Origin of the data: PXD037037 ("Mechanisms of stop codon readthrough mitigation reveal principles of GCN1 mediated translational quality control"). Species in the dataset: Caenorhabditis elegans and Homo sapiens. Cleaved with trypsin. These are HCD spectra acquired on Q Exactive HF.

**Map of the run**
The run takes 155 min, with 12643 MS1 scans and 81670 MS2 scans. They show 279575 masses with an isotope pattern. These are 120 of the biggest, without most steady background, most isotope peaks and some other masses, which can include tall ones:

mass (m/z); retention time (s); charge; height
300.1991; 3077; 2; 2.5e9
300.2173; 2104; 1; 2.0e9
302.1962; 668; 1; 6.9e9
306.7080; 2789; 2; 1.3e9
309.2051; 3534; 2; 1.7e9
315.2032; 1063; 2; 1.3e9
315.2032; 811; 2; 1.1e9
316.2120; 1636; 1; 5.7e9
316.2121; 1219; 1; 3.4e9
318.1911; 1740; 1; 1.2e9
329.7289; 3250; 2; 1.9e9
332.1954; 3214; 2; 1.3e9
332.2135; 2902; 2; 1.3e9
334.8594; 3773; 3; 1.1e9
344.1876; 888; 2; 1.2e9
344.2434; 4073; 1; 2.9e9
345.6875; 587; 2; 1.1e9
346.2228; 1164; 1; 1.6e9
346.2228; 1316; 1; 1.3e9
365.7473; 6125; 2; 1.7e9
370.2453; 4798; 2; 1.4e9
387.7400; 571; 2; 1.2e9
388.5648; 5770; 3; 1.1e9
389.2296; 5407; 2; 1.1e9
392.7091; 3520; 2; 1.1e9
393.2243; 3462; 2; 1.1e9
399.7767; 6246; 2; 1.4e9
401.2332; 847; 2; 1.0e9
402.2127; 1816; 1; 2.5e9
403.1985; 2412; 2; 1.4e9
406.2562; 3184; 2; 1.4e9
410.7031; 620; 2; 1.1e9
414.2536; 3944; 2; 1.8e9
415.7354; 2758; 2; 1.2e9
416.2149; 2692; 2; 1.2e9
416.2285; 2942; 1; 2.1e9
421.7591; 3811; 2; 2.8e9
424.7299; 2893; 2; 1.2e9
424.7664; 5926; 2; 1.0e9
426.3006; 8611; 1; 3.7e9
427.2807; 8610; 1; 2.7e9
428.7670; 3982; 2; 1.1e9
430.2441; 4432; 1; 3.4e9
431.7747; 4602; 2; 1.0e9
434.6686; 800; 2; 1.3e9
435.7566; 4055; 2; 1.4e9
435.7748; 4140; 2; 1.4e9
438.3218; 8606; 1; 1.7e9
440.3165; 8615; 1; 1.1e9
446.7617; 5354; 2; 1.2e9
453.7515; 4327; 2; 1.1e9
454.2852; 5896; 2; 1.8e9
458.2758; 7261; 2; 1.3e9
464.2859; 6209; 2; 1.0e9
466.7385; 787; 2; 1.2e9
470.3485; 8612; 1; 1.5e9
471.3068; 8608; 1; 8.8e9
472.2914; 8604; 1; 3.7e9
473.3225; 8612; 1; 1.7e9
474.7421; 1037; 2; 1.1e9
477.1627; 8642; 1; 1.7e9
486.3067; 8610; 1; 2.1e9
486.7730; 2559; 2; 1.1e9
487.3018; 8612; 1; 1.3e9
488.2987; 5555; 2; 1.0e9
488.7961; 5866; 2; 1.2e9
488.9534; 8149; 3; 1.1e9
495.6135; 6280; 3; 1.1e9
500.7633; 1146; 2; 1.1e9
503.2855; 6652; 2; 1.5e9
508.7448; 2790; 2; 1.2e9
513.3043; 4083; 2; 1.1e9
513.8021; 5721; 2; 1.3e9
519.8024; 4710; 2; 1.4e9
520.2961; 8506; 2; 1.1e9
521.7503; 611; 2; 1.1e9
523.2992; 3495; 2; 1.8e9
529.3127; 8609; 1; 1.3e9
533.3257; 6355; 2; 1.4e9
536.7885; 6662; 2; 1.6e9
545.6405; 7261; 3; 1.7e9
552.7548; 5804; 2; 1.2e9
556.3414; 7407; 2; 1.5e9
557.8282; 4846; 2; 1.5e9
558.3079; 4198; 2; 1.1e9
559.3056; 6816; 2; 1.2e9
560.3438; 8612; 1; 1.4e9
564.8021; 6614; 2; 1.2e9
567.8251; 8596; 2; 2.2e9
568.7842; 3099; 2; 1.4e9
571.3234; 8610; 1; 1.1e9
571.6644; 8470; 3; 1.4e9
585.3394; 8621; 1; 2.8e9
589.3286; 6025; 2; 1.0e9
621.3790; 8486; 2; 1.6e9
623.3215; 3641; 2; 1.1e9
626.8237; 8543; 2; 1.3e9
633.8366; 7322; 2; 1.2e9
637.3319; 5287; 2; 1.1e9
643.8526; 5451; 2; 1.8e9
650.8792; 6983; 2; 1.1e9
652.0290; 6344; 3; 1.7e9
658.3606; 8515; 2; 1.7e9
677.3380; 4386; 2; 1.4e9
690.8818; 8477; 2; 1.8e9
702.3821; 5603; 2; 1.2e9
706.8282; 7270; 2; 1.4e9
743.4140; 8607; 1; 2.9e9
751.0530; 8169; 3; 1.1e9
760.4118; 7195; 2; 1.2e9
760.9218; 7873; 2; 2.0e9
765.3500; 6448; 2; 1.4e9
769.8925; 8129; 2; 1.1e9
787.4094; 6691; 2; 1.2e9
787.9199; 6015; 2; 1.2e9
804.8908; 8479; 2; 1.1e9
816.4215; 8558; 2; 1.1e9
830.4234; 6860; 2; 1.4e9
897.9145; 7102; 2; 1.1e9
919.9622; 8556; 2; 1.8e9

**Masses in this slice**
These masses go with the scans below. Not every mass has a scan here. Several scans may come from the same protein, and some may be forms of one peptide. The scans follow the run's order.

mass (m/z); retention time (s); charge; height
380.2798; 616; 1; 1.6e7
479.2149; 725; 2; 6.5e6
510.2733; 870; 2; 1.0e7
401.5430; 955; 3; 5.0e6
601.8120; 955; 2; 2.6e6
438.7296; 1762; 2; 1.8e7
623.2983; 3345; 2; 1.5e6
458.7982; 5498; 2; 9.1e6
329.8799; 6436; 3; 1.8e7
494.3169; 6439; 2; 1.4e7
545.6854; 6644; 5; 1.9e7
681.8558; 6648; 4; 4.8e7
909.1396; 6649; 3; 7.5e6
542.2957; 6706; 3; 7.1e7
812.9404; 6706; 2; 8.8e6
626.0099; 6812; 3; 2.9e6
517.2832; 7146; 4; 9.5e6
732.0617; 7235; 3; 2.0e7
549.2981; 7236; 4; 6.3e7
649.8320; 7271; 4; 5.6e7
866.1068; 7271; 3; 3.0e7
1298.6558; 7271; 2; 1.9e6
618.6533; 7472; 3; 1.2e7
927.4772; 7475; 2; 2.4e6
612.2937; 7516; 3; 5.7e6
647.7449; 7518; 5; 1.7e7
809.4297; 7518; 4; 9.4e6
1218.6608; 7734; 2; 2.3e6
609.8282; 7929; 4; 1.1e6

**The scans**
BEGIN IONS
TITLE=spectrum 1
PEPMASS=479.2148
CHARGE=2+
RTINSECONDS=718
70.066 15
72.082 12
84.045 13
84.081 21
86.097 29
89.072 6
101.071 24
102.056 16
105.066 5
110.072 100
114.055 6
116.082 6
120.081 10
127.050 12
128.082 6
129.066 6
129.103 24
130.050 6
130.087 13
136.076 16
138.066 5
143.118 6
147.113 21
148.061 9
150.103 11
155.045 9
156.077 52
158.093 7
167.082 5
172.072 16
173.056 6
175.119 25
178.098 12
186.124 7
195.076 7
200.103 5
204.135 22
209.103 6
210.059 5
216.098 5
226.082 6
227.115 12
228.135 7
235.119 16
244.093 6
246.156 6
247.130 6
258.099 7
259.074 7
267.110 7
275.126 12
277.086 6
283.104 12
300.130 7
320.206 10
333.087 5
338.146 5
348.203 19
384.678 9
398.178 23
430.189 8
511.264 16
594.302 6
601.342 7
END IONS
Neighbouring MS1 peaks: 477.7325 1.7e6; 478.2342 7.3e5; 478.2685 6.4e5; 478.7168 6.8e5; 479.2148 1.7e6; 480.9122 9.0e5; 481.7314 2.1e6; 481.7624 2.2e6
Peak labels: 84.045 (immonium Q-NH3) | 86.097 (immonium L/I) | 101.071 (immonium Q) | 110.072 (immonium H) | 138.066 (y1-H2O) | 155.045 (b2-NH3) | 156.077 (y1) | 172.072 (b2) | 209.103 (y2-H2O) | 227.115 (y2) | 283.104 (b3-NH3) | 300.130 (b3) | 398.178 (y4) | 511.264 (y5) | 594.302 (y6-CH4SO)
First choice: GNQM[Oxidation]LGNAH, 0.99
Protein: Large ribosomal subunit protein eL13 (rpl-13, P91128)

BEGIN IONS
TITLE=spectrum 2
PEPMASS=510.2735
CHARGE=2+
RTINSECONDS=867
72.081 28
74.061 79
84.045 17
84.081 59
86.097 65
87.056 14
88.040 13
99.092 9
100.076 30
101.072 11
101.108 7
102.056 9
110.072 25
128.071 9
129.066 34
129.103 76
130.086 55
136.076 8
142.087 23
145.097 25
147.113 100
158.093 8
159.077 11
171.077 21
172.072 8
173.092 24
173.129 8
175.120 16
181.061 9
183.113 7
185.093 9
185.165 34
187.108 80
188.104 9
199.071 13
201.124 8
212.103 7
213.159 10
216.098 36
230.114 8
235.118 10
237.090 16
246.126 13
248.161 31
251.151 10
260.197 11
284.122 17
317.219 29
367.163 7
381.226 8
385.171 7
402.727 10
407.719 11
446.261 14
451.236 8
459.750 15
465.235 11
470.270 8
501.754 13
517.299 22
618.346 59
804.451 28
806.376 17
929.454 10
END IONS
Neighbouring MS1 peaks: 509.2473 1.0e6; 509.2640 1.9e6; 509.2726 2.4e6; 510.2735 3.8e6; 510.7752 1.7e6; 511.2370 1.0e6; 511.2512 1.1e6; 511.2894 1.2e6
Peak labels: 74.061 (a1) | 84.045 (immonium E-H2O) | 84.081 (immonium K-NH3) | 86.097 (immonium L/I) | 87.056 (immonium N) | 101.108 (immonium K) | 102.056 (immonium E) | 129.103 (y1-H2O) | 130.086 (y1-NH3) | 145.097 (TA-CO internal) | 147.113 (y1) | 173.092 (TA internal) | 188.104 (a2) | 199.071 (b2-NH3) | 216.098 (b2) | 260.197 (y2) | 317.219 (y3) | 385.171 (b3-NH3) | 402.727 (y7(2+)) | 446.261 (y4) | 451.236 (y8-NH3(2+)) | 459.750 (y8(2+)) | 501.754 (prec-NH3(2+)) | 517.299 (y5) | 618.346 (y6) | 804.451 (y7)
First choice: TNK[Carboxymethyl]TAEGLK, 0.75
Protein: Large ribosomal subunit protein eL13 (rpl-13, P91128), if the peptide is right

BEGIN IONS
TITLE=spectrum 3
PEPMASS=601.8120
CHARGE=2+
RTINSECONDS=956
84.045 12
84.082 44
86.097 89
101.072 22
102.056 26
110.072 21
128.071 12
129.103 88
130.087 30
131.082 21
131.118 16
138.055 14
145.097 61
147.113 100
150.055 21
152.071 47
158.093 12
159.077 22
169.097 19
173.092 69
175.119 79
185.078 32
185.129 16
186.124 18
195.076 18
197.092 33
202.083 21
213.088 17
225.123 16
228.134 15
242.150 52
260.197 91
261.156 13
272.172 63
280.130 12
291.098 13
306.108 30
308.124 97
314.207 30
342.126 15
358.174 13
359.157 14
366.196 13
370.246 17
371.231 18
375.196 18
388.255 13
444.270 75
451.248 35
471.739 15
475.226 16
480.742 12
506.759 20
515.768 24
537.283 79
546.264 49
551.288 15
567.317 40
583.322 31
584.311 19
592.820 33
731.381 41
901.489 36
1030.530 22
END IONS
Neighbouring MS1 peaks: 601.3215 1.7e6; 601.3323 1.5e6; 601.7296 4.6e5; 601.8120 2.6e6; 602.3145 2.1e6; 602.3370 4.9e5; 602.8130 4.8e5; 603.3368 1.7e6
Peak labels: 84.045 (immonium E-H2O) | 86.097 (immonium L/I) | 102.056 (immonium E) | 145.097 (a2) | 158.093 (y1-NH3) | 173.092 (b2) | 175.119 (y1) | 359.157 (b4) | 366.196 (y6(2+)) | 370.246 (LK[Carbamidomethyl]A internal) | 451.248 (y8(2+)) | 475.226 (y4) | 506.759 (y9-H2O(2+)) | 515.768 (y9(2+)) | 546.264 (y5) | 551.288 (y10(2+)) | 731.381 (y6) | 901.489 (y8) | 1030.530 (y9)
First choice: TAEGLK[Carbamidomethyl]ANADR, 0.90
Protein: Large ribosomal subunit protein eL13 (rpl-13, P91128)

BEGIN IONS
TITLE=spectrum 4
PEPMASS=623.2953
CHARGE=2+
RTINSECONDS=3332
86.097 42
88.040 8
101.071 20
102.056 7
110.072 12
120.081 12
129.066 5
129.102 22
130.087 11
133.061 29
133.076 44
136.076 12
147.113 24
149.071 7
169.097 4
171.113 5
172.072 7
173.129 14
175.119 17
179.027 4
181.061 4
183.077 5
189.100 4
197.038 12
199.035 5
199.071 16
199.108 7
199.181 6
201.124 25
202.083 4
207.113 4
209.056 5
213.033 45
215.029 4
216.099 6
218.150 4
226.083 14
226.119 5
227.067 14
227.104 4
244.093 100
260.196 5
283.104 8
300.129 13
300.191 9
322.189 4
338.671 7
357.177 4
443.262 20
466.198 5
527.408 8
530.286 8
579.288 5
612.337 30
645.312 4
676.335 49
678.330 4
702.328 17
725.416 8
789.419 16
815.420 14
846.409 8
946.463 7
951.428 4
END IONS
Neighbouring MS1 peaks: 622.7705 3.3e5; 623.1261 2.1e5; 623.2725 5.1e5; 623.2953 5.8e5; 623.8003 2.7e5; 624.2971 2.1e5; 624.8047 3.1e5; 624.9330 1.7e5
Peak labels: 86.097 (immonium L/I) | 101.071 (immonium Q) | 110.072 (immonium H) | 120.081 (immonium F) | 172.072 (b2) | 175.119 (y1) | 283.104 (b3-NH3) | 300.129 (b3) | 322.189 (y2) | 530.286 (y4) | 645.312 (y5) | 702.328 (y6) | 815.420 (y7) | 946.463 (y8)
First choice: GNQMLGN[Deamidated]AHFR, 0.95
Protein: Large ribosomal subunit protein eL13 (rpl-13, P91128)

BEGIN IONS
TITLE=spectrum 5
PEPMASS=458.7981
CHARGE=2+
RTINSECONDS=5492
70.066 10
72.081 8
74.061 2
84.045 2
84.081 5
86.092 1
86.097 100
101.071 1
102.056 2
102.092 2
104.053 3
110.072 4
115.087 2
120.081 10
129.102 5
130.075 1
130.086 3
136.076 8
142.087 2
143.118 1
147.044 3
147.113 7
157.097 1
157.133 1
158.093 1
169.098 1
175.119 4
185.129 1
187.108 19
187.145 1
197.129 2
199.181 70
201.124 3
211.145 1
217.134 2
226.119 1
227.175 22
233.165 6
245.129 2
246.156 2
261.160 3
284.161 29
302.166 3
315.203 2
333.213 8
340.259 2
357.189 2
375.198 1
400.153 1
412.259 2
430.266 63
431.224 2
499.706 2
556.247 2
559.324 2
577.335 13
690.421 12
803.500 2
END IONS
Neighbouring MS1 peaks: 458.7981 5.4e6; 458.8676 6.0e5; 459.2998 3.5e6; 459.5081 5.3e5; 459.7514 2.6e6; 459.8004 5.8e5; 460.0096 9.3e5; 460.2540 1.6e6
Peak labels: 70.066 (immonium P) | 84.081 (immonium K-NH3) | 86.097 (immonium L/I) | 120.081 (immonium F) | 129.102 (y1-H2O) | 130.086 (y1-NH3) | 147.113 (y1) | 199.181 (a2) | 217.134 (FP-CO internal) | 227.175 (b2) | 233.165 (LF-CO internal) | 245.129 (FP internal) | 261.160 (LF internal) | 284.161 (PK[Carboxymethyl] internal) | 315.203 (y2-H2O) | 333.213 (y2) | 340.259 (b3) | 430.266 (y3) | 559.324 (y4-H2O) | 577.335 (y4) | 690.421 (y5) | 803.500 (y6)
First choice: LILFPK[Carboxymethyl]K, 0.75
Protein: Large ribosomal subunit protein eL13 (rpl-13, P91128), if the peptide is right

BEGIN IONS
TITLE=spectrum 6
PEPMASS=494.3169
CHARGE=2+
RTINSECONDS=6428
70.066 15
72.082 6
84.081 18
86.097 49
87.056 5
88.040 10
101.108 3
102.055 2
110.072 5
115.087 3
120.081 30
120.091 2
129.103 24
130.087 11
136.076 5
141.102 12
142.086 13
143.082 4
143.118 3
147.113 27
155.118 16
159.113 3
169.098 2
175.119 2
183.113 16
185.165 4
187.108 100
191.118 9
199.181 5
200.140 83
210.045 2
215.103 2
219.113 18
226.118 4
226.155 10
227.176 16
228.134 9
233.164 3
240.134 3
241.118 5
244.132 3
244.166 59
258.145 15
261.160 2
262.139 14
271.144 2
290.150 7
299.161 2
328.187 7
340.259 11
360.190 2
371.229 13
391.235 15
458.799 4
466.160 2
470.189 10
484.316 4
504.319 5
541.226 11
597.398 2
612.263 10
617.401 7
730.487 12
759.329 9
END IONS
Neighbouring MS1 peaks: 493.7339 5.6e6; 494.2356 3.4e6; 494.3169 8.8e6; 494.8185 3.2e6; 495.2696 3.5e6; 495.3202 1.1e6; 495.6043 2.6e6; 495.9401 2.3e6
Peak labels: 70.066 (immonium P) | 84.081 (immonium K-NH3) | 86.097 (immonium L/I) | 101.108 (immonium K) | 120.081 (immonium F) | 129.103 (y1-H2O) | 130.087 (y1-NH3) | 147.113 (y1) | 226.155 (y2-H2O) | 240.134 (b2-H2O) | 241.118 (b2-NH3) | 244.166 (y2) | 258.145 (b2) | 340.259 (LIL internal) | 371.229 (b3) | 391.235 (y3) | 458.799 (y7(2+)) | 484.316 (b4) | 504.319 (y4) | 597.398 (b5) | 617.401 (y5) | 730.487 (y6)
First choice: AK[Carboxymethyl]LILFPK, 0.75
Protein: Large ribosomal subunit protein eL13 (rpl-13, P91128), if the peptide is right

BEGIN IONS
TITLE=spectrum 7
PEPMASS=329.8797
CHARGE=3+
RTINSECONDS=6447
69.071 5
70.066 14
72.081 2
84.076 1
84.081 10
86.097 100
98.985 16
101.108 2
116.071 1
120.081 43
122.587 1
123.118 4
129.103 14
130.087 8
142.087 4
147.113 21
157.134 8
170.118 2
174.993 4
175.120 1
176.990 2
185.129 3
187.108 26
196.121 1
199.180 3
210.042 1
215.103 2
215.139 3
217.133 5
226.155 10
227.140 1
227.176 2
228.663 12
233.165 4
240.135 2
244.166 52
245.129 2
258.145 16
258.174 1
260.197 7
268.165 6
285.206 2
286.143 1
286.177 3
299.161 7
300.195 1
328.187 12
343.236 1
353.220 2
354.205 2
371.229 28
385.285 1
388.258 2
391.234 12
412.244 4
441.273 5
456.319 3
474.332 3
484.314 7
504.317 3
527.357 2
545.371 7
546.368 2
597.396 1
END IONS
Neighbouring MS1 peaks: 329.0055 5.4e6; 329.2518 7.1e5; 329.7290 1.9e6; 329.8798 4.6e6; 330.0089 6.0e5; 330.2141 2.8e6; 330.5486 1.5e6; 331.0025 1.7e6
Peak labels: 70.066 (immonium P) | 84.081 (immonium K-NH3) | 86.097 (immonium L/I) | 101.108 (immonium K) | 120.081 (immonium F) | 122.587 (y2(2+)) | 129.103 (y1-H2O) | 130.087 (y1-NH3) | 147.113 (y1) | 196.121 (y3(2+)) | 199.180 (LI-CO internal) | 217.133 (FP-CO internal) | 226.155 (y2-H2O) | 227.140 (y2-NH3) | 227.176 (LI internal) | 240.135 (b2-H2O) | 244.166 (y2) | 245.129 (FP internal) | 258.145 (b2) | 300.195 (K[Carboxymethyl]L internal) | 343.236 (a3) | 353.220 (b3-H2O) | 354.205 (b3-NH3) | 371.229 (b3) | 391.234 (y3) | 456.319 (a4) | 484.314 (b4) | 504.317 (y4) | 597.396 (b5)
First choice: AK[Carboxymethyl]LILFPK, 0.75
Protein: Large ribosomal subunit protein eL13 (rpl-13, P91128), if the peptide is right

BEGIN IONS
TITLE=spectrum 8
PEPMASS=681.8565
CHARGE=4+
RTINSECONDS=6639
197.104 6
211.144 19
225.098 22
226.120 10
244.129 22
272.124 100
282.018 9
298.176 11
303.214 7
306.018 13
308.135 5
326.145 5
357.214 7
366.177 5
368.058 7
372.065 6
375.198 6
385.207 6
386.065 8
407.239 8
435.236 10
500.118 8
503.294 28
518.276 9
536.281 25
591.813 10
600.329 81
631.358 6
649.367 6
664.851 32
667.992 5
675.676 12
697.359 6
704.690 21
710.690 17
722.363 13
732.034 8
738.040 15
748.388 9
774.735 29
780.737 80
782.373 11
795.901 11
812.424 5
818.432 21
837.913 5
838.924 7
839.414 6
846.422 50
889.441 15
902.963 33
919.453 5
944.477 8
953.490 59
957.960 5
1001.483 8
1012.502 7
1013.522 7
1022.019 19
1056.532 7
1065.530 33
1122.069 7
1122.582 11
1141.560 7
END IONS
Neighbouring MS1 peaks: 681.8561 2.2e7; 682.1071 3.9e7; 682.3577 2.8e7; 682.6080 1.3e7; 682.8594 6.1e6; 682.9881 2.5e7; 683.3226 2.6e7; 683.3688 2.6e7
Peak labels: 197.104 (SH-CO internal) | 211.144 (LP internal) | 225.098 (SH internal) | 244.129 (a3) | 272.124 (b3) | 298.176 (PLS internal) | 303.214 (y2) | 308.135 (SHT-H2O internal) | 326.145 (SHT internal) | 357.214 (a4) | 385.207 (b4) | 435.236 (PLSH internal) | 503.294 (y4) | 536.281 (PLSHT internal) | 591.813 (y10-NH3(2+)) | 600.329 (y10(2+)) | 649.367 (PLSHTI internal) | 664.851 (y11(2+)) | 697.359 (PRQVTD internal) | 710.690 (y18(3+)) | 722.363 (y12(2+)) | 748.388 (y19(3+)) | 780.737 (y20(3+)) | 795.901 (y13(2+)) | 818.432 (y7) | 837.913 (y14-NH3(2+)) | 846.422 (y14(2+)) | 902.963 (y15(2+)) | 944.477 (y16-H2O(2+)) | 953.490 (y16(2+)) | 1022.019 (y17(2+)) | 1056.532 (y18-H2O(2+)) | 1065.530 (y18(2+)) | 1122.069 (y19(2+))
First choice: GDVLPLSHTITFDEPRQVTDAERK, 0.99
Protein: Large ribosomal subunit protein eL13 (rpl-13, P91128)

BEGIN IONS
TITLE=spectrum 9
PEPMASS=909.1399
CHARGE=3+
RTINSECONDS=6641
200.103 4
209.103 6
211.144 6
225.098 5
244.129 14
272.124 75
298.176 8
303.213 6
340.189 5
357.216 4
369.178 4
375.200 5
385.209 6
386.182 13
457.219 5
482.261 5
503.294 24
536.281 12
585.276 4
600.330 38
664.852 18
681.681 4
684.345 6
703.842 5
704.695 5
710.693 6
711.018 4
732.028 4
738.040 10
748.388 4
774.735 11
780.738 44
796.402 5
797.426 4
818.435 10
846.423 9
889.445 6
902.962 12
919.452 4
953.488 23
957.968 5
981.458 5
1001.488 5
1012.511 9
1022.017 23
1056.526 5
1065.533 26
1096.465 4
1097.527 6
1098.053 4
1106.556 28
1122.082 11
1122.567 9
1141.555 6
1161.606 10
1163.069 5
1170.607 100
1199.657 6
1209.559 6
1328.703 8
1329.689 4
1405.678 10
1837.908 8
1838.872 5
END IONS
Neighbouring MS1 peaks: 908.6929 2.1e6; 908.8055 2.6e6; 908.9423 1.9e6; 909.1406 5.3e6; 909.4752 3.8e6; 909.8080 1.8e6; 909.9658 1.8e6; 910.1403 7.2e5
Peak labels: 211.144 (LP internal) | 225.098 (SH internal) | 244.129 (a3) | 272.124 (b3) | 298.176 (PLS internal) | 303.213 (y2) | 357.216 (a4) | 385.209 (b4) | 482.261 (b5) | 503.294 (y4) | 536.281 (PLSHT internal) | 600.330 (y10(2+)) | 664.852 (y11(2+)) | 818.435 (y7) | 846.423 (y14(2+)) | 902.962 (y15(2+)) | 953.488 (y16(2+)) | 1022.017 (y17(2+)) | 1056.526 (y18-H2O(2+)) | 1065.533 (y18(2+)) | 1122.082 (y19(2+)) | 1161.606 (y20-H2O(2+)) | 1170.607 (y20(2+)) | 1199.657 (y10) | 1328.703 (y11)
First choice: GDVLPLSHTITFDEPRQVTDAERK selected as M+1, 0.99
Protein: Large ribosomal subunit protein eL13 (rpl-13, P91128)

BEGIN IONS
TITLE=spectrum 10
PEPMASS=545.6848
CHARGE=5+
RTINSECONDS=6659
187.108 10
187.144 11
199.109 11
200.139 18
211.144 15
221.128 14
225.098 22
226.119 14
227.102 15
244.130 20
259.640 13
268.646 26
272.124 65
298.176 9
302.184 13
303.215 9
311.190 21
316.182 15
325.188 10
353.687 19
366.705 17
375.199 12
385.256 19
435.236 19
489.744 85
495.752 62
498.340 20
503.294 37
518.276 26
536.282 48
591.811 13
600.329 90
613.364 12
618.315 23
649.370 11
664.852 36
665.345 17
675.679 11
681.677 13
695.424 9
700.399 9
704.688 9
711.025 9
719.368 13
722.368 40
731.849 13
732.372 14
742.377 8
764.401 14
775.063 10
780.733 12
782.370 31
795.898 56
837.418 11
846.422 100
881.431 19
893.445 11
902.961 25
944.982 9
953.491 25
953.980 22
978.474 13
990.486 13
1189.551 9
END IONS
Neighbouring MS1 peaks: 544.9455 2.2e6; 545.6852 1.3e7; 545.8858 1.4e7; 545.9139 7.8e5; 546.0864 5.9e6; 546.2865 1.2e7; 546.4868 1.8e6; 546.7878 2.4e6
The same neutral mass as scan 8, at another charge and at about the same time. The peaks in common include scan 8's y10(2+), y11(2+), y12(2+), y13(2+), y14(2+), y15(2+), y16(2+) and y20(3+).
Peak labels: 199.109 (EP-CO internal) | 211.144 (LP internal) | 225.098 (SH internal) | 227.102 (EP internal) | 244.130 (a3) | 272.124 (b3) | 298.176 (PLS internal) | 303.215 (y2) | 435.236 (PLSH internal) | 503.294 (y4) | 536.282 (PLSHT internal) | 591.811 (y10-NH3(2+)) | 600.329 (y10(2+)) | 618.315 (y5) | 649.370 (PLSHTI internal) | 664.852 (y11(2+)) | 681.677 (y17(3+)) | 719.368 (y6) | 722.368 (y12(2+)) | 780.733 (y20(3+)) | 795.898 (y13(2+)) | 837.418 (y14-H2O(2+)) | 846.422 (y14(2+)) | 881.431 (b16-NH3(2+)) | 902.961 (y15(2+)) | 944.982 (b17-H2O(2+)) | 953.491 (y16(2+)) | 953.980 (b17(2+))
First choice: GDVLPLSHTITFDEPRQVTDAERK, 0.99
Protein: Large ribosomal subunit protein eL13 (rpl-13, P91128)

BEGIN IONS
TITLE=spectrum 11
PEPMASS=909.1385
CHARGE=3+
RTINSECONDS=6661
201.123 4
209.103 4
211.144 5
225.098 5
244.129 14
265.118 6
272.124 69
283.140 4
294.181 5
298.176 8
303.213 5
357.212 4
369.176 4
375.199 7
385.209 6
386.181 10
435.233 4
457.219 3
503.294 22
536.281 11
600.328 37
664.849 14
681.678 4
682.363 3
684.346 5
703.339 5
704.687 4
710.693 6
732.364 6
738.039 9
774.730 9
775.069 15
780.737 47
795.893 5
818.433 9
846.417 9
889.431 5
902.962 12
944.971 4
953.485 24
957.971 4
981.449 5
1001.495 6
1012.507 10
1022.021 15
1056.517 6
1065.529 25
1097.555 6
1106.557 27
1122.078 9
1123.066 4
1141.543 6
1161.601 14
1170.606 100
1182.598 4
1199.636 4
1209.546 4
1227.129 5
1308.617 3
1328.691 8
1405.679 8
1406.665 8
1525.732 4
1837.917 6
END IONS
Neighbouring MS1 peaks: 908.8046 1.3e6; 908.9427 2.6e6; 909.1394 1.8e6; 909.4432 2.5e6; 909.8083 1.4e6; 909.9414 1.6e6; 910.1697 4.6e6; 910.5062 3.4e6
Peak labels: 201.123 (LS internal) | 211.144 (LP internal) | 225.098 (SH internal) | 244.129 (a3) | 272.124 (b3) | 298.176 (PLS internal) | 303.213 (y2) | 357.212 (a4) | 385.209 (b4) | 435.233 (PLSH internal) | 503.294 (y4) | 536.281 (PLSHT internal) | 600.328 (y10(2+)) | 664.849 (y11(2+)) | 795.893 (y13(2+)) | 818.433 (y7) | 846.417 (y14(2+)) | 902.962 (y15(2+)) | 944.971 (b17-H2O(2+)) | 953.485 (y16(2+)) | 1022.021 (y17(2+)) | 1056.517 (y18-H2O(2+)) | 1065.529 (y18(2+)) | 1122.078 (y19(2+)) | 1161.601 (y20-H2O(2+)) | 1170.606 (y20(2+)) | 1199.636 (y10) | 1227.129 (y21(2+)) | 1328.691 (y11) | 1525.732 (b14)
First choice: GDVLPLSHTITFDEPRQVTDAERK selected as M+1, 0.99
Protein: Large ribosomal subunit protein eL13 (rpl-13, P91128)

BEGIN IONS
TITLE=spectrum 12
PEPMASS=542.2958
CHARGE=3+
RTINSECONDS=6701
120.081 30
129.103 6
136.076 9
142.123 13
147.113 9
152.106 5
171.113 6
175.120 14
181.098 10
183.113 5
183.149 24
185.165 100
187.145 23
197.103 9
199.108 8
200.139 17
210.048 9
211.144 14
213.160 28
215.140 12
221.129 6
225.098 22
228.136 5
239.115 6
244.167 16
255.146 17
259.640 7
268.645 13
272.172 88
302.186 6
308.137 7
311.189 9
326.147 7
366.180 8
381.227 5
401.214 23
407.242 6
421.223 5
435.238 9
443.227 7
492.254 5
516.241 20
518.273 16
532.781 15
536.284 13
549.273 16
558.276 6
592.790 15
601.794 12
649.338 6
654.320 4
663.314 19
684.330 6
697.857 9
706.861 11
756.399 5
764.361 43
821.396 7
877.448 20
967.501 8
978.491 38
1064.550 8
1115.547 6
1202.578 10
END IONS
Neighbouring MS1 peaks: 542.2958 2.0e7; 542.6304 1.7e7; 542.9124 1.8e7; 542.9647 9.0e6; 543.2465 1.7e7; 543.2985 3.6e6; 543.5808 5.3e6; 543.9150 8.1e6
Peak labels: 120.081 (immonium F) | 175.120 (y1) | 183.149 (LP-CO internal) | 185.165 (a2) | 187.145 (TI-CO internal) | 197.103 (SH-CO internal) | 211.144 (LP internal) | 213.160 (b2) | 215.140 (TI internal) | 225.098 (SH internal) | 239.115 (HT internal) | 255.146 (y2-NH3) | 272.172 (y2) | 308.137 (SHT-H2O internal) | 326.147 (SHT internal) | 401.214 (y3) | 435.238 (PLSH internal) | 516.241 (y4) | 536.284 (prec-H2O(3+)) | 549.273 (y9-H2O(2+)) | 558.276 (y9(2+)) | 592.790 (y10-H2O(2+)) | 601.794 (y10(2+)) | 649.338 (y11-H2O(2+)) | 663.314 (y5) | 697.857 (y12-H2O(2+)) | 706.861 (y12(2+)) | 764.361 (y6) | 877.448 (y7) | 978.491 (y8) | 1115.547 (y9) | 1202.578 (y10)
First choice: VLPLSHTITFDEPR, 0.99
Protein: Large ribosomal subunit protein eL13 (rpl-13, P91128)

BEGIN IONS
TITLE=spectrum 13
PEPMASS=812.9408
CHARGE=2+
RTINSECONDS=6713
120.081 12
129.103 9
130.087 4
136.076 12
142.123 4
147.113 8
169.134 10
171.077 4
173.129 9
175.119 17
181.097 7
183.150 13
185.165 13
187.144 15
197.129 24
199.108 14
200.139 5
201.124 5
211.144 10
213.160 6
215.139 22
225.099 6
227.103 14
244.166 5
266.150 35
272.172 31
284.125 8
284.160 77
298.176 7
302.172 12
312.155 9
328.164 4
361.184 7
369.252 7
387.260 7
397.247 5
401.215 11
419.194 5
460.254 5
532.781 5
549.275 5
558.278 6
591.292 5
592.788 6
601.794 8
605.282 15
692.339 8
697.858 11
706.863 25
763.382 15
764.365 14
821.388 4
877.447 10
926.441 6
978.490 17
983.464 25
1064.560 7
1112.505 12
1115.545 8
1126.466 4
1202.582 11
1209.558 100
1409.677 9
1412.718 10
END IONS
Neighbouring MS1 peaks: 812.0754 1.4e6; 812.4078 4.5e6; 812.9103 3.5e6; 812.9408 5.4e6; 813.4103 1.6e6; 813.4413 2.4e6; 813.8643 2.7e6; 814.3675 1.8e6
Same neutral mass as scan 12, at another charge and at about the same time. Recurring here: that scan's y6, y7, y8, y9, y9(2+), y10, y10(2+) and y12(2+).
Peak labels: 120.081 (immonium F) | 175.119 (y1) | 185.165 (a2) | 213.160 (b2) | 272.172 (y2) | 298.176 (PLS internal) | 401.215 (y3) | 549.275 (y9-H2O(2+)) | 558.278 (y9(2+)) | 592.788 (y10-H2O(2+)) | 601.794 (y10(2+)) | 697.858 (y12-H2O(2+)) | 706.863 (y12(2+)) | 764.365 (y6) | 877.447 (y7) | 978.490 (y8) | 1115.545 (y9) | 1202.582 (y10) | 1412.718 (y12)
First choice: VLPLSHTITFDEPR, 0.99
Protein: Large ribosomal subunit protein eL13 (rpl-13, P91128)

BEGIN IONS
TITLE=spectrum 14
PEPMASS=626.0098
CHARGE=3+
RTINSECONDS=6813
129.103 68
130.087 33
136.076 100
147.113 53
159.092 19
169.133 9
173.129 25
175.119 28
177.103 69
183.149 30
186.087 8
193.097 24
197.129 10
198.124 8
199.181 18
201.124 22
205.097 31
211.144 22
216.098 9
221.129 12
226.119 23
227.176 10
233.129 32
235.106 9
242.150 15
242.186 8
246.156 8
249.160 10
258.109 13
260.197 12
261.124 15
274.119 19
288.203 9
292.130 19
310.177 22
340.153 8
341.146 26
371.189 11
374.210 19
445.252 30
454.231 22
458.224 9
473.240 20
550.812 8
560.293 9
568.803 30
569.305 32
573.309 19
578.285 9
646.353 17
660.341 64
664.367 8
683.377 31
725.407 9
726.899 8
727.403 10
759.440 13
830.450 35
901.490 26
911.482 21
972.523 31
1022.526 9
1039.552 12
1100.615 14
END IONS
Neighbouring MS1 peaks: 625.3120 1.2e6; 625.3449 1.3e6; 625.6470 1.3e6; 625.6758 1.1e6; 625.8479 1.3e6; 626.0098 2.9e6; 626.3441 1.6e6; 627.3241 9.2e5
Peak labels: 175.119 (y1) | 177.103 (a2) | 205.097 (b2) | 242.150 (AGI internal) | 246.156 (y2) | 274.119 (b3-H2O) | 292.130 (b3) | 374.210 (y3) | 445.252 (y4) | 458.224 (SLQE internal) | 550.812 (y11(2+)) | 573.309 (y5) | 660.341 (y6) | 726.899 (y14-H2O(2+)) | 727.403 (y14-H2O(2+) M+1) | 830.450 (y8) | 901.490 (y9) | 972.523 (y10) | 1100.615 (y11)
First choice: GFSLQELKAAGISQAQAR selected as M+1, 0.99
Protein: Large ribosomal subunit protein eL13 (rpl-13, P91128)

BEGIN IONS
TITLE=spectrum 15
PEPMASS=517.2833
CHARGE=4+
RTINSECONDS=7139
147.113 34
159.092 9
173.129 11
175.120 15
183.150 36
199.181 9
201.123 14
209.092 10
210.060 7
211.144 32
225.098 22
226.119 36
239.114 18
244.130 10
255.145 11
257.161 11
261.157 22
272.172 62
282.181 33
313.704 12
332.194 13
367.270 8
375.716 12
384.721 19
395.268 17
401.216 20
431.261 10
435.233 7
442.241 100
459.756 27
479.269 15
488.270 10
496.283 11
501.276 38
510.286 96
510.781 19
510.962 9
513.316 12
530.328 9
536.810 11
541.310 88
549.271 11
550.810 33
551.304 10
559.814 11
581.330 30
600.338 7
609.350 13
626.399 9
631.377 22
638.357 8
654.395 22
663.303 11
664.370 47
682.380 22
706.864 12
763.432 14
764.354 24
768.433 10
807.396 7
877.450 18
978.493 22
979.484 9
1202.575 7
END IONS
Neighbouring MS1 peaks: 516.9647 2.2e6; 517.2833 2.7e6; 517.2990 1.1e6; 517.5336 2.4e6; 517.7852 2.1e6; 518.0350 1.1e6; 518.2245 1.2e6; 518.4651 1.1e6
Compared with scan 13, this peptide measures about 441.24 Da heavier. Shared peaks include scan 13's y1, y2, y3, y6, y7, y8, y10 and y12(2+). Shifted by that mass: scan 13's b2 to 654.395 (b6 here).
Peak labels: 175.120 (y1) | 255.145 (y2-NH3) | 272.172 (y2) | 401.216 (y3) | 435.233 (PLSH internal) | 442.241 (b4) | 513.316 (a5) | 541.310 (b5) | 549.271 (y9-H2O(2+)) | 626.399 (a6) | 654.395 (b6) | 663.303 (y5) | 706.864 (y12(2+)) | 764.354 (y6) | 877.450 (y7) | 978.493 (y8) | 1202.575 (y10)
First choice: LRGDVLPLSHTITFDEPR, 0.99
Protein: Large ribosomal subunit protein eL13 (rpl-13, P91128)

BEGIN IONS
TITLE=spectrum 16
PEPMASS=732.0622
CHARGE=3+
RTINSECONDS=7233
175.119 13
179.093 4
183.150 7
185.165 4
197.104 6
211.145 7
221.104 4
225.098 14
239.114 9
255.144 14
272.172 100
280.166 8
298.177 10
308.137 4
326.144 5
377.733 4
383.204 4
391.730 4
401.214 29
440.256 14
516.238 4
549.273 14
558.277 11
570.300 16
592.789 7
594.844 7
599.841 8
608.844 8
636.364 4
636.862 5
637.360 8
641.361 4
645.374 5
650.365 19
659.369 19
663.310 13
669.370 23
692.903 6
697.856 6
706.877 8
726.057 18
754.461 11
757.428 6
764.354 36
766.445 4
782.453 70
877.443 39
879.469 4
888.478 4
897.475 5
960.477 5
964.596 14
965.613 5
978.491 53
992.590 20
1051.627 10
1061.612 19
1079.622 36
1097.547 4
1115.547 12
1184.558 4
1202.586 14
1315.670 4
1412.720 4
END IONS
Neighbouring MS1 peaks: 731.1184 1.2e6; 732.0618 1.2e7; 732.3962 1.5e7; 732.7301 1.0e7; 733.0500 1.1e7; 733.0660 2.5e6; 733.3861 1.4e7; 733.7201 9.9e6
Against scan 15, the neutral mass is about 128.06 Da heavier. The peaks in common include that scan's y1, y2, y3, y5, y6, y7, y8 and y10. Shifted by that mass: scan 15's b4 to 570.300 (b5 here), b5 to 669.370 (b6 here), b6 to 782.453 (b7 here).
Peak labels: 175.119 (y1) | 183.150 (LP-CO internal) | 197.104 (SH-CO internal) | 211.145 (LP internal) | 221.104 (HT-H2O internal) | 225.098 (SH internal) | 239.114 (HT internal) | 255.144 (y2-NH3) | 272.172 (y2) | 280.166 (PLS-H2O internal) | 298.177 (PLS internal) | 308.137 (SHT-H2O internal) | 326.144 (SHT internal) | 383.204 (y3-H2O) | 391.730 (b7(2+)) | 401.214 (y3) | 440.256 (b8(2+)) | 516.238 (y4) | 549.273 (y9-H2O(2+)) | 558.277 (y9(2+)) | 570.300 (b5) | 592.789 (y10-H2O(2+)) | 599.841 (b11-H2O(2+)) | 608.844 (b11(2+)) | 650.365 (b12-H2O(2+)) | 659.369 (b12(2+)) | 663.310 (y5) | 669.370 (b6) | 697.856 (y12-H2O(2+)) | 726.057 (prec-H2O(3+)) | 754.461 (a7) | 757.428 (b14-H2O(2+)) | 764.354 (y6) | 782.453 (b7) | 877.443 (y7) | 888.478 (b16-H2O(2+)) | 897.475 (b16(2+)) | 960.477 (y8-H2O) | 964.596 (a9) | 978.491 (y8) | 992.590 (b9) | 1051.627 (a10) | 1061.612 (b10-H2O) | 1079.622 (b10) | 1097.547 (y9-H2O) | 1115.547 (y9) | 1202.586 (y10) | 1315.670 (y11) | 1412.720 (y12)
First choice: QLRGDVLPLSHTITFDEPR, 0.98
Protein: Large ribosomal subunit protein eL13 (rpl-13, P91128)

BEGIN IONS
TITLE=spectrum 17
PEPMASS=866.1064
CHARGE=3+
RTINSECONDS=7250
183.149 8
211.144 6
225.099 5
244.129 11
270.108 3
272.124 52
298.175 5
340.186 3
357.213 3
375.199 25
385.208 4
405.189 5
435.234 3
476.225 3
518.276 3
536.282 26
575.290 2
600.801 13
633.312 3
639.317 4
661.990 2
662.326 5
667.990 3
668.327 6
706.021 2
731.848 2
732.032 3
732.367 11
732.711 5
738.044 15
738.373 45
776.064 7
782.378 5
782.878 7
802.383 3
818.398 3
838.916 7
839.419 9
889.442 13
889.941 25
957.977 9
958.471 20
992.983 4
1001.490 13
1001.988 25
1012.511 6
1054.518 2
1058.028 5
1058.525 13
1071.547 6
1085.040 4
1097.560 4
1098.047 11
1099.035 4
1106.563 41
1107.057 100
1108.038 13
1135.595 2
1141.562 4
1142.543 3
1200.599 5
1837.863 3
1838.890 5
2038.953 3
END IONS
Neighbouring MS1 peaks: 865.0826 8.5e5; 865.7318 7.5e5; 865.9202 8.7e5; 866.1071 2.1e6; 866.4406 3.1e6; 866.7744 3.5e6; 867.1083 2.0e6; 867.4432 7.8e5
Against scan 10, the neutral mass is about 128.09 Da lighter. Shared peaks include that scan's b3. Moved by the same mass, divided by the ion's charge: that scan's y4 to 375.199 (y3 here), y10(2+) to 536.282 (y9(2+) here), y11(2+) to 600.801 (y10(2+) here), y13(2+) to 731.848 (y12(2+) here), y14(2+) to 782.378 (y13(2+) here).
Peak labels: 183.149 (LP-CO internal) | 211.144 (LP internal) | 225.099 (SH internal) | 244.129 (a3) | 272.124 (b3) | 298.175 (PLS internal) | 357.213 (a4) | 375.199 (y3) | 385.208 (b4) | 435.234 (PLSH internal) | 536.282 (y9(2+)) | 600.801 (y10(2+)) | 731.848 (y12(2+)) | 782.378 (y13(2+)) | 782.878 (y13(2+) M+1) | 818.398 (y7) | 838.916 (y14(2+)) | 839.419 (y14(2+) M+1) | 889.442 (y15(2+)) | 889.941 (y15(2+) M+1) | 957.977 (y16(2+)) | 958.471 (y16(2+) M+1) | 992.983 (y17-NH3(2+)) | 1001.490 (y17(2+)) | 1001.988 (y17(2+) M+1) | 1054.518 (y9-NH3) | 1058.028 (y18(2+)) | 1071.547 (y9) | 1097.560 (y19-H2O(2+)) | 1098.047 (y19-NH3(2+)) | 1106.563 (y19(2+)) | 1107.057 (y19(2+) M+1) | 1200.599 (y10)
First choice: GDVLPLSHTITFDEPRQVTDAER, 0.99
Protein: Large ribosomal subunit protein eL13 (rpl-13, P91128)

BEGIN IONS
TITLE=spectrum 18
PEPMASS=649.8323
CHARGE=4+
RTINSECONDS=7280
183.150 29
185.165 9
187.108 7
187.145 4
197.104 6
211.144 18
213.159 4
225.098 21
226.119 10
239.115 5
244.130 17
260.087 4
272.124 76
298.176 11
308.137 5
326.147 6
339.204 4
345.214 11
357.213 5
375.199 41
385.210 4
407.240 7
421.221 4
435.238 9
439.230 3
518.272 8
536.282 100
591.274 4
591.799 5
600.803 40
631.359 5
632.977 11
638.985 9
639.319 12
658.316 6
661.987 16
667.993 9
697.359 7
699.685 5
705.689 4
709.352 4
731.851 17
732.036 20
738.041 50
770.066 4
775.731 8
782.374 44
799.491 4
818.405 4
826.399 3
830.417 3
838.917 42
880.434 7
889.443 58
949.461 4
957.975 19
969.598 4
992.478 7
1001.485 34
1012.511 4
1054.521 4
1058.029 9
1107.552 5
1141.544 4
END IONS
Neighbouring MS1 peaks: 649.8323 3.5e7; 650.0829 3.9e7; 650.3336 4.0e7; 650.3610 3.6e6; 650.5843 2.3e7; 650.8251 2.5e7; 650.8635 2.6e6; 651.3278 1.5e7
The same neutral mass as scan 17, at another charge. The peaks in common include scan 17's y10(2+), y12(2+), y13(2+), y14(2+), y15(2+), y16(2+), y17(2+) and y18(2+).
Peak labels: 183.150 (LP-CO internal) | 185.165 (VL-CO internal) | 197.104 (SH-CO internal) | 211.144 (LP internal) | 213.159 (VL internal) | 225.098 (SH internal) | 239.115 (HT internal) | 244.130 (a3) | 272.124 (b3) | 298.176 (PLS internal) | 308.137 (SHT-H2O internal) | 326.147 (SHT internal) | 357.213 (a4) | 375.199 (y3) | 385.210 (b4) | 435.238 (PLSH internal) | 439.230 (LSHT internal) | 536.282 (y9(2+)) | 591.274 (y5) | 591.799 (y10-H2O(2+)) | 600.803 (y10(2+)) | 638.985 (y16(3+)) | 639.319 (y16(3+) M+1) | 658.316 (y11(2+)) | 667.993 (y17(3+)) | 697.359 (PRQVTD internal) | 705.689 (y18(3+)) | 731.851 (y12(2+)) | 738.041 (y19(3+)) | 775.731 (y20(3+)) | 782.374 (y13(2+)) | 818.405 (y7) | 838.917 (y14(2+)) | 880.434 (y15-H2O(2+)) | 889.443 (y15(2+)) | 949.461 (y16-NH3(2+)) | 957.975 (y16(2+)) | 992.478 (y17-H2O(2+)) | 1001.485 (y17(2+)) | 1054.521 (y9-NH3) | 1058.029 (y18(2+))
First choice: GDVLPLSHTITFDEPRQVTDAER, 0.99
Protein: Large ribosomal subunit protein eL13 (rpl-13, P91128)

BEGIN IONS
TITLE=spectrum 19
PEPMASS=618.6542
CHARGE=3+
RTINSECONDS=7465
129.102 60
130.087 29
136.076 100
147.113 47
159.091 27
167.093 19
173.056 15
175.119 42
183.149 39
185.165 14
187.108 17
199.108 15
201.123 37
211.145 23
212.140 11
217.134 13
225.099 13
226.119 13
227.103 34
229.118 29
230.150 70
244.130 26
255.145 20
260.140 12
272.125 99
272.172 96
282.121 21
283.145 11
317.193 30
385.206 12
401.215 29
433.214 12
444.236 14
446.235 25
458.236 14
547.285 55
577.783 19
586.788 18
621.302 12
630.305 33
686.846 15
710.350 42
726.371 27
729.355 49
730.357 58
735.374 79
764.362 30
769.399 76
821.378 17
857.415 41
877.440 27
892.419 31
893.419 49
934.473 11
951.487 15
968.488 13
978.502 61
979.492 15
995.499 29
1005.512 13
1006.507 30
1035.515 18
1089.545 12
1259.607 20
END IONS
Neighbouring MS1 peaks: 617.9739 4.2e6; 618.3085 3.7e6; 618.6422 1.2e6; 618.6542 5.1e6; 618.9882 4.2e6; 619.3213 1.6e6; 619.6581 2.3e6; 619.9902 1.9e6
Compared with scan 15, this peptide measures about 212.16 Da lighter. Recurring here: scan 15's y1, y2, y3, y6 and y7.
Peak labels: 173.056 (b2) | 175.119 (y1) | 244.130 (a3) | 255.145 (y2-NH3) | 272.125 (b3) | 272.172 (y2) | 385.206 (b4) | 401.215 (y3) | 577.783 (y9-H2O(2+)) | 586.788 (y9(2+)) | 621.302 (y10-H2O(2+)) | 630.305 (y10(2+)) | 686.846 (y11(2+)) | 726.371 (y12-H2O(2+)) | 735.374 (y12(2+)) | 764.362 (y6) | 877.440 (y7) | 1259.607 (y10)
First choice: GDVLPLSH[Carbamidomethyl]TITFDEPR, 0.65
Protein: Large ribosomal subunit protein eL13 (rpl-13, P91128), if the peptide is right

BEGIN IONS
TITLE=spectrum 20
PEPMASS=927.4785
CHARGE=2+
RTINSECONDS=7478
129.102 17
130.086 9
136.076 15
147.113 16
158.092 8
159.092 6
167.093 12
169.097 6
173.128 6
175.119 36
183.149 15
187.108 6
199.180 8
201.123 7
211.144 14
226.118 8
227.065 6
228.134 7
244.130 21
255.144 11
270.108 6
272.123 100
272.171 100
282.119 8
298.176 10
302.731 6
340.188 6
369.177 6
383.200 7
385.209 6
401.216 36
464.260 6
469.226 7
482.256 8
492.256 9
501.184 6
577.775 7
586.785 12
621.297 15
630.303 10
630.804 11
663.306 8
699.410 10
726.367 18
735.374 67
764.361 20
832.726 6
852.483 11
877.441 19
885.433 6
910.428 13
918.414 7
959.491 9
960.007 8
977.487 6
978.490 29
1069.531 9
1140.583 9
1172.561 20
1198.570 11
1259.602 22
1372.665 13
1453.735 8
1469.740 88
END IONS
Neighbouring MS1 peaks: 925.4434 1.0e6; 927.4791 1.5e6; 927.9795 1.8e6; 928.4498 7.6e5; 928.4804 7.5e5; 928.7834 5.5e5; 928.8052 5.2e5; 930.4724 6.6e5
Relative to scan 15, this peptide measures about 212.16 Da lighter. The peaks in common include scan 15's y1, y2, y3, y5, y6, y7 and y8.
Peak labels: 158.092 (y1-NH3) | 173.128 (LS-CO internal) | 175.119 (y1) | 183.149 (LP-CO internal) | 201.123 (LS internal) | 211.144 (LP internal) | 244.130 (a3) | 255.144 (y2-NH3) | 272.123 (b3) | 272.171 (y2) | 282.119 (SH[Carbamidomethyl] internal) | 298.176 (PLS internal) | 383.200 (y3-H2O) | 385.209 (b4) | 401.216 (y3) | 482.256 (b5) | 492.256 (PLSH[Carbamidomethyl] internal) | 577.775 (y9-H2O(2+)) | 586.785 (y9(2+)) | 621.297 (y10-H2O(2+)) | 630.303 (y10(2+)) | 630.804 (y10(2+) M+1) | 663.306 (y5) | 726.367 (y12-H2O(2+)) | 735.374 (y12(2+)) | 764.361 (y6) | 877.441 (y7) | 959.491 (b9-H2O) | 978.490 (y8) | 1172.561 (y9) | 1259.602 (y10) | 1372.665 (y11) | 1453.735 (b13) | 1469.740 (y12)
First choice: GDVLPLSH[Carbamidomethyl]TITFDEPR, 0.90
Protein: Large ribosomal subunit protein eL13 (rpl-13, P91128)

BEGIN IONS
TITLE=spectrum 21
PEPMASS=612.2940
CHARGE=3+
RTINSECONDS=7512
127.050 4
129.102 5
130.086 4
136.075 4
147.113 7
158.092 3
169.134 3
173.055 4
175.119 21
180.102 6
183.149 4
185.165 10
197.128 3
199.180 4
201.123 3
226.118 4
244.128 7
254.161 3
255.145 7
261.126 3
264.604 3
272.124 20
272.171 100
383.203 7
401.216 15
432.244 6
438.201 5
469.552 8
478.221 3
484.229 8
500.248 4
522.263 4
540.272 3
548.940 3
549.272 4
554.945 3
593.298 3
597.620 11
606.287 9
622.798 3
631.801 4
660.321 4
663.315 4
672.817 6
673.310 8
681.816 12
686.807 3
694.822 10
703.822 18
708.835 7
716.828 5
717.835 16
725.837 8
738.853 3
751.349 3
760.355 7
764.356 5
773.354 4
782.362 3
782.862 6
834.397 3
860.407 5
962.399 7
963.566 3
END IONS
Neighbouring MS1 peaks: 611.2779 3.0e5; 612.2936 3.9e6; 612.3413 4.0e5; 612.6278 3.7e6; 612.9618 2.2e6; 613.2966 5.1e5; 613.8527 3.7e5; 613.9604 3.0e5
Peak labels: no assignments
First choice: not identified

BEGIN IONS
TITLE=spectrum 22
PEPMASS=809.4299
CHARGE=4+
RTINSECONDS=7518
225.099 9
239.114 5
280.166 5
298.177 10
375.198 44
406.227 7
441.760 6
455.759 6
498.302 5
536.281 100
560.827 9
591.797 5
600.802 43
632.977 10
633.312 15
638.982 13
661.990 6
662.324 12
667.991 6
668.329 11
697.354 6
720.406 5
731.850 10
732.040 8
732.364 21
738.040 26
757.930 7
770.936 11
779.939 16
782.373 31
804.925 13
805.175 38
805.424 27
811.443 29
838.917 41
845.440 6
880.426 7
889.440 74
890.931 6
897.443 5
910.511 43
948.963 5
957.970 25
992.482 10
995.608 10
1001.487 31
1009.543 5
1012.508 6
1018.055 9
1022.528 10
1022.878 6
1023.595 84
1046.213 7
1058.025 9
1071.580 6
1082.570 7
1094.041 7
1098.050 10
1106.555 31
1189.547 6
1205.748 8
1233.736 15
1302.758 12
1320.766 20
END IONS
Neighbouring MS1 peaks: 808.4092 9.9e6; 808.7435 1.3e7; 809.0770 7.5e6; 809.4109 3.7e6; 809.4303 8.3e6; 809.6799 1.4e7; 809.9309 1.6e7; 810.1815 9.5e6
Relative to scan 18, the neutral mass is about 638.39 Da heavier. Recurring here: scan 18's y14(2+), y15(2+), y16(2+), y16(3+), y17(2+), y17(3+), y18(2+) and y19(3+). Shifted by that mass: scan 18's b3 to 910.511 (b9 here), b4 to 1023.595 (b10 here).
Peak labels: 225.099 (SH internal) | 239.114 (HT internal) | 280.166 (PLS-H2O internal) | 298.177 (PLS internal) | 375.198 (y3) | 406.227 (b8(2+)) | 455.759 (b9(2+)) | 536.281 (y9(2+)) | 560.827 (b11(2+)) | 591.797 (y10-H2O(2+)) | 600.802 (y10(2+)) | 638.982 (y16(3+)) | 667.991 (y17(3+)) | 668.329 (y17(3+) M+1) | 720.406 (b14-H2O(2+)) | 731.850 (y12(2+)) | 738.040 (y19(3+)) | 770.936 (b15-H2O(2+)) | 779.939 (b15(2+)) | 782.373 (y13(2+)) | 804.925 (prec-H2O(4+)) | 805.175 (prec-NH3(4+)) | 805.424 (prec-NH3(4+) M+1) | 811.443 (b8) | 838.917 (y14(2+)) | 880.426 (y15-H2O(2+)) | 889.440 (y15(2+)) | 910.511 (b9) | 948.963 (y16-H2O(2+)) | 957.970 (y16(2+)) | 992.482 (y17-H2O(2+)) | 1001.487 (y17(2+)) | 1009.543 (b19-NH3(2+)) | 1018.055 (b19(2+)) | 1023.595 (b10) | 1058.025 (y18(2+)) | 1082.570 (b20(2+)) | 1098.050 (y19-NH3(2+)) | 1106.555 (y19(2+)) | 1233.736 (b12) | 1302.758 (b13-H2O) | 1320.766 (b13)
First choice: VAAQLRGDVLPLSHTITFDEPRQVTDAER, 0.90
Protein: Large ribosomal subunit protein eL13 (rpl-13, P91128)

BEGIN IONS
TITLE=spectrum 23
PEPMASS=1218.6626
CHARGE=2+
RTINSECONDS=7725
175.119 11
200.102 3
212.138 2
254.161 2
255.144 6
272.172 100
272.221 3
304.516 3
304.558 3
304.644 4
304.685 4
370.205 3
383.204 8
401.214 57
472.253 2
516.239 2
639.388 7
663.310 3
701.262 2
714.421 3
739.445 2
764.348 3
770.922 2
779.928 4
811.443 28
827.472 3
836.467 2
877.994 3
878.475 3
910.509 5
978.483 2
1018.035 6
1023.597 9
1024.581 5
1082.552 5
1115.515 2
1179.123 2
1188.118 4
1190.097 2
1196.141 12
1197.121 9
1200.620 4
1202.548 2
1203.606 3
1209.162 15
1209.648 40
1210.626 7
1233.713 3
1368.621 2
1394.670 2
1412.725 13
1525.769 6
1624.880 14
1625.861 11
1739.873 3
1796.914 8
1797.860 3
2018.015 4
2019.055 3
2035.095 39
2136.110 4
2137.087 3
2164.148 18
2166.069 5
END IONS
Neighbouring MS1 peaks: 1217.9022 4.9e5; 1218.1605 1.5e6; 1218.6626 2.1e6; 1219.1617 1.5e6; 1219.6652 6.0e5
Peak labels: 175.119 (y1) | 200.102 (AQ internal) | 254.161 (y2-H2O) | 255.144 (y2-NH3) | 272.172 (y2) | 370.205 (b4) | 383.204 (y3-H2O) | 401.214 (y3) | 516.239 (y4) | 639.388 (b6) | 663.310 (y5) | 764.348 (y6) | 770.922 (b15-H2O(2+)) | 779.928 (b15(2+)) | 811.443 (b8) | 827.472 (b16-H2O(2+)) | 836.467 (b16(2+)) | 877.994 (b17-H2O(2+)) | 878.475 (b17-NH3(2+)) | 910.509 (b9) | 978.483 (y8) | 1018.035 (b19(2+)) | 1023.597 (b10) | 1082.552 (b20(2+)) | 1209.162 (prec-H2O(2+)) | 1209.648 (prec-NH3(2+)) | 1233.713 (b12) | 1412.725 (y12) | 1624.880 (y14) | 1739.873 (y15) | 1796.914 (y16) | 2035.095 (b19) | 2164.148 (b20)
First choice: VAAQLRGDVLPLSHTITFDEPR selected as M+1, 0.99
Protein: Large ribosomal subunit protein eL13 (rpl-13, P91128)

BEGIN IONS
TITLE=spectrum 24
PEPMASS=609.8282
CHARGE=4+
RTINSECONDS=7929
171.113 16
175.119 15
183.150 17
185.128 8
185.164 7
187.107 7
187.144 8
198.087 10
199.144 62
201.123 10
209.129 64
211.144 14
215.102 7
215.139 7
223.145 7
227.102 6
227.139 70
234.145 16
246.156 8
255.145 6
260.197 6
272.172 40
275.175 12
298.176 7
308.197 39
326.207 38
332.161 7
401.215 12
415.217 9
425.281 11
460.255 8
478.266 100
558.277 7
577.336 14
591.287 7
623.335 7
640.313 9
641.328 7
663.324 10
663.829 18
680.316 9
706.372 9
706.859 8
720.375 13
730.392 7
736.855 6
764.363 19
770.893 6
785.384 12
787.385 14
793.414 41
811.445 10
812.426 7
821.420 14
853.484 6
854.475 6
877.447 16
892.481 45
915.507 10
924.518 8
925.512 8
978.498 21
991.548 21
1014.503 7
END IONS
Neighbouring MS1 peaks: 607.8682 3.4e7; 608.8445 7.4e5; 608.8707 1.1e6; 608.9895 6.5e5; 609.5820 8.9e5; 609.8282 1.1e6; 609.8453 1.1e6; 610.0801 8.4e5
Compared with scan 16, this peptide measures about 242.12 Da heavier. The peaks in common include that scan's y1, y2, y3, y6, y7, y8 and y9(2+). Shifted by that mass: that scan's b5 to 812.426 (b8 here).
Peak labels: 171.113 (b2) | 175.119 (y1) | 255.145 (y2-NH3) | 272.172 (y2) | 332.161 (y5(2+)) | 401.215 (y3) | 558.277 (y9(2+)) | 706.859 (y12(2+)) | 764.363 (y6) | 812.426 (b8) | 877.447 (y7) | 978.498 (y8)
First choice: VAAQLR[Deamidated]GDVLPLSHTITFDEPR, 0.85; or VAAQ[Deamidated]LRGDVLPLSHTITFDEPR, 0.10
Too few site-determining ions to place the modification firmly.
Protein: Large ribosomal subunit protein eL13 (rpl-13, P91128)

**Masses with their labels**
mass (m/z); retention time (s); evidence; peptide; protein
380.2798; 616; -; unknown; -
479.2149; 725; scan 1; GNQM[Oxidation]LGNAH; rpl-13
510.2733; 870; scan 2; TNK[Carboxymethyl]TAEGLK (uncertain); rpl-13, if the peptide is right
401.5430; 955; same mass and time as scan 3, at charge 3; TAEGLK[Carbamidomethyl]ANADR; rpl-13
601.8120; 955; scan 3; TAEGLK[Carbamidomethyl]ANADR; rpl-13
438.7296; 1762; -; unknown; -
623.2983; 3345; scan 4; GNQMLGN[Deamidated]AHFR; rpl-13
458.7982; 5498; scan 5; LILFPK[Carboxymethyl]K (uncertain); rpl-13, if the peptide is right
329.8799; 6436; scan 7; AK[Carboxymethyl]LILFPK (uncertain); rpl-13, if the peptide is right
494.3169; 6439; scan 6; AK[Carboxymethyl]LILFPK (uncertain); rpl-13, if the peptide is right
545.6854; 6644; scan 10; GDVLPLSHTITFDEPRQVTDAERK; rpl-13
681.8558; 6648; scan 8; GDVLPLSHTITFDEPRQVTDAERK; rpl-13
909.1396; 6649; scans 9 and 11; GDVLPLSHTITFDEPRQVTDAERK selected as M+1; rpl-13
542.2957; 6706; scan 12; VLPLSHTITFDEPR; rpl-13
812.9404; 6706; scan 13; VLPLSHTITFDEPR; rpl-13
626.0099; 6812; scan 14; GFSLQELKAAGISQAQAR selected as M+1; rpl-13
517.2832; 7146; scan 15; LRGDVLPLSHTITFDEPR; rpl-13
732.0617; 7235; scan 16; QLRGDVLPLSHTITFDEPR; rpl-13
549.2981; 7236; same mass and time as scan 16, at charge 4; QLRGDVLPLSHTITFDEPR; rpl-13
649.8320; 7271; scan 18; GDVLPLSHTITFDEPRQVTDAER; rpl-13
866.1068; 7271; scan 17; GDVLPLSHTITFDEPRQVTDAER; rpl-13
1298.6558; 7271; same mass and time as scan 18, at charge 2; GDVLPLSHTITFDEPRQVTDAER; rpl-13
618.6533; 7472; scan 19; GDVLPLSH[Carbamidomethyl]TITFDEPR (uncertain); rpl-13, if the peptide is right
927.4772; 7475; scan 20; GDVLPLSH[Carbamidomethyl]TITFDEPR; rpl-13
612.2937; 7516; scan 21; unknown; -
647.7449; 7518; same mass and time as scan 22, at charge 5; VAAQLRGDVLPLSHTITFDEPRQVTDAER; rpl-13
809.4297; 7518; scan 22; VAAQLRGDVLPLSHTITFDEPRQVTDAER; rpl-13
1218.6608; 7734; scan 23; VAAQLRGDVLPLSHTITFDEPR selected as M+1; rpl-13
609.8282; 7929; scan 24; VAAQLR[Deamidated]GDVLPLSHTITFDEPR (site uncertain); rpl-13

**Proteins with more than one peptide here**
- Scans 1, 3, 4, 8, 9, 10, 11, 12, 13, 14, 15, 16, 17, 18, 20, 22, 23 and 24: 12 peptides of Large ribosomal subunit protein eL13 (rpl-13, P91128). These scans cover residues 5-15, 75-92, 106-116 and 146-175 of its 207 residues. Scans 2, 5, 6, 7 and 19 may belong here too.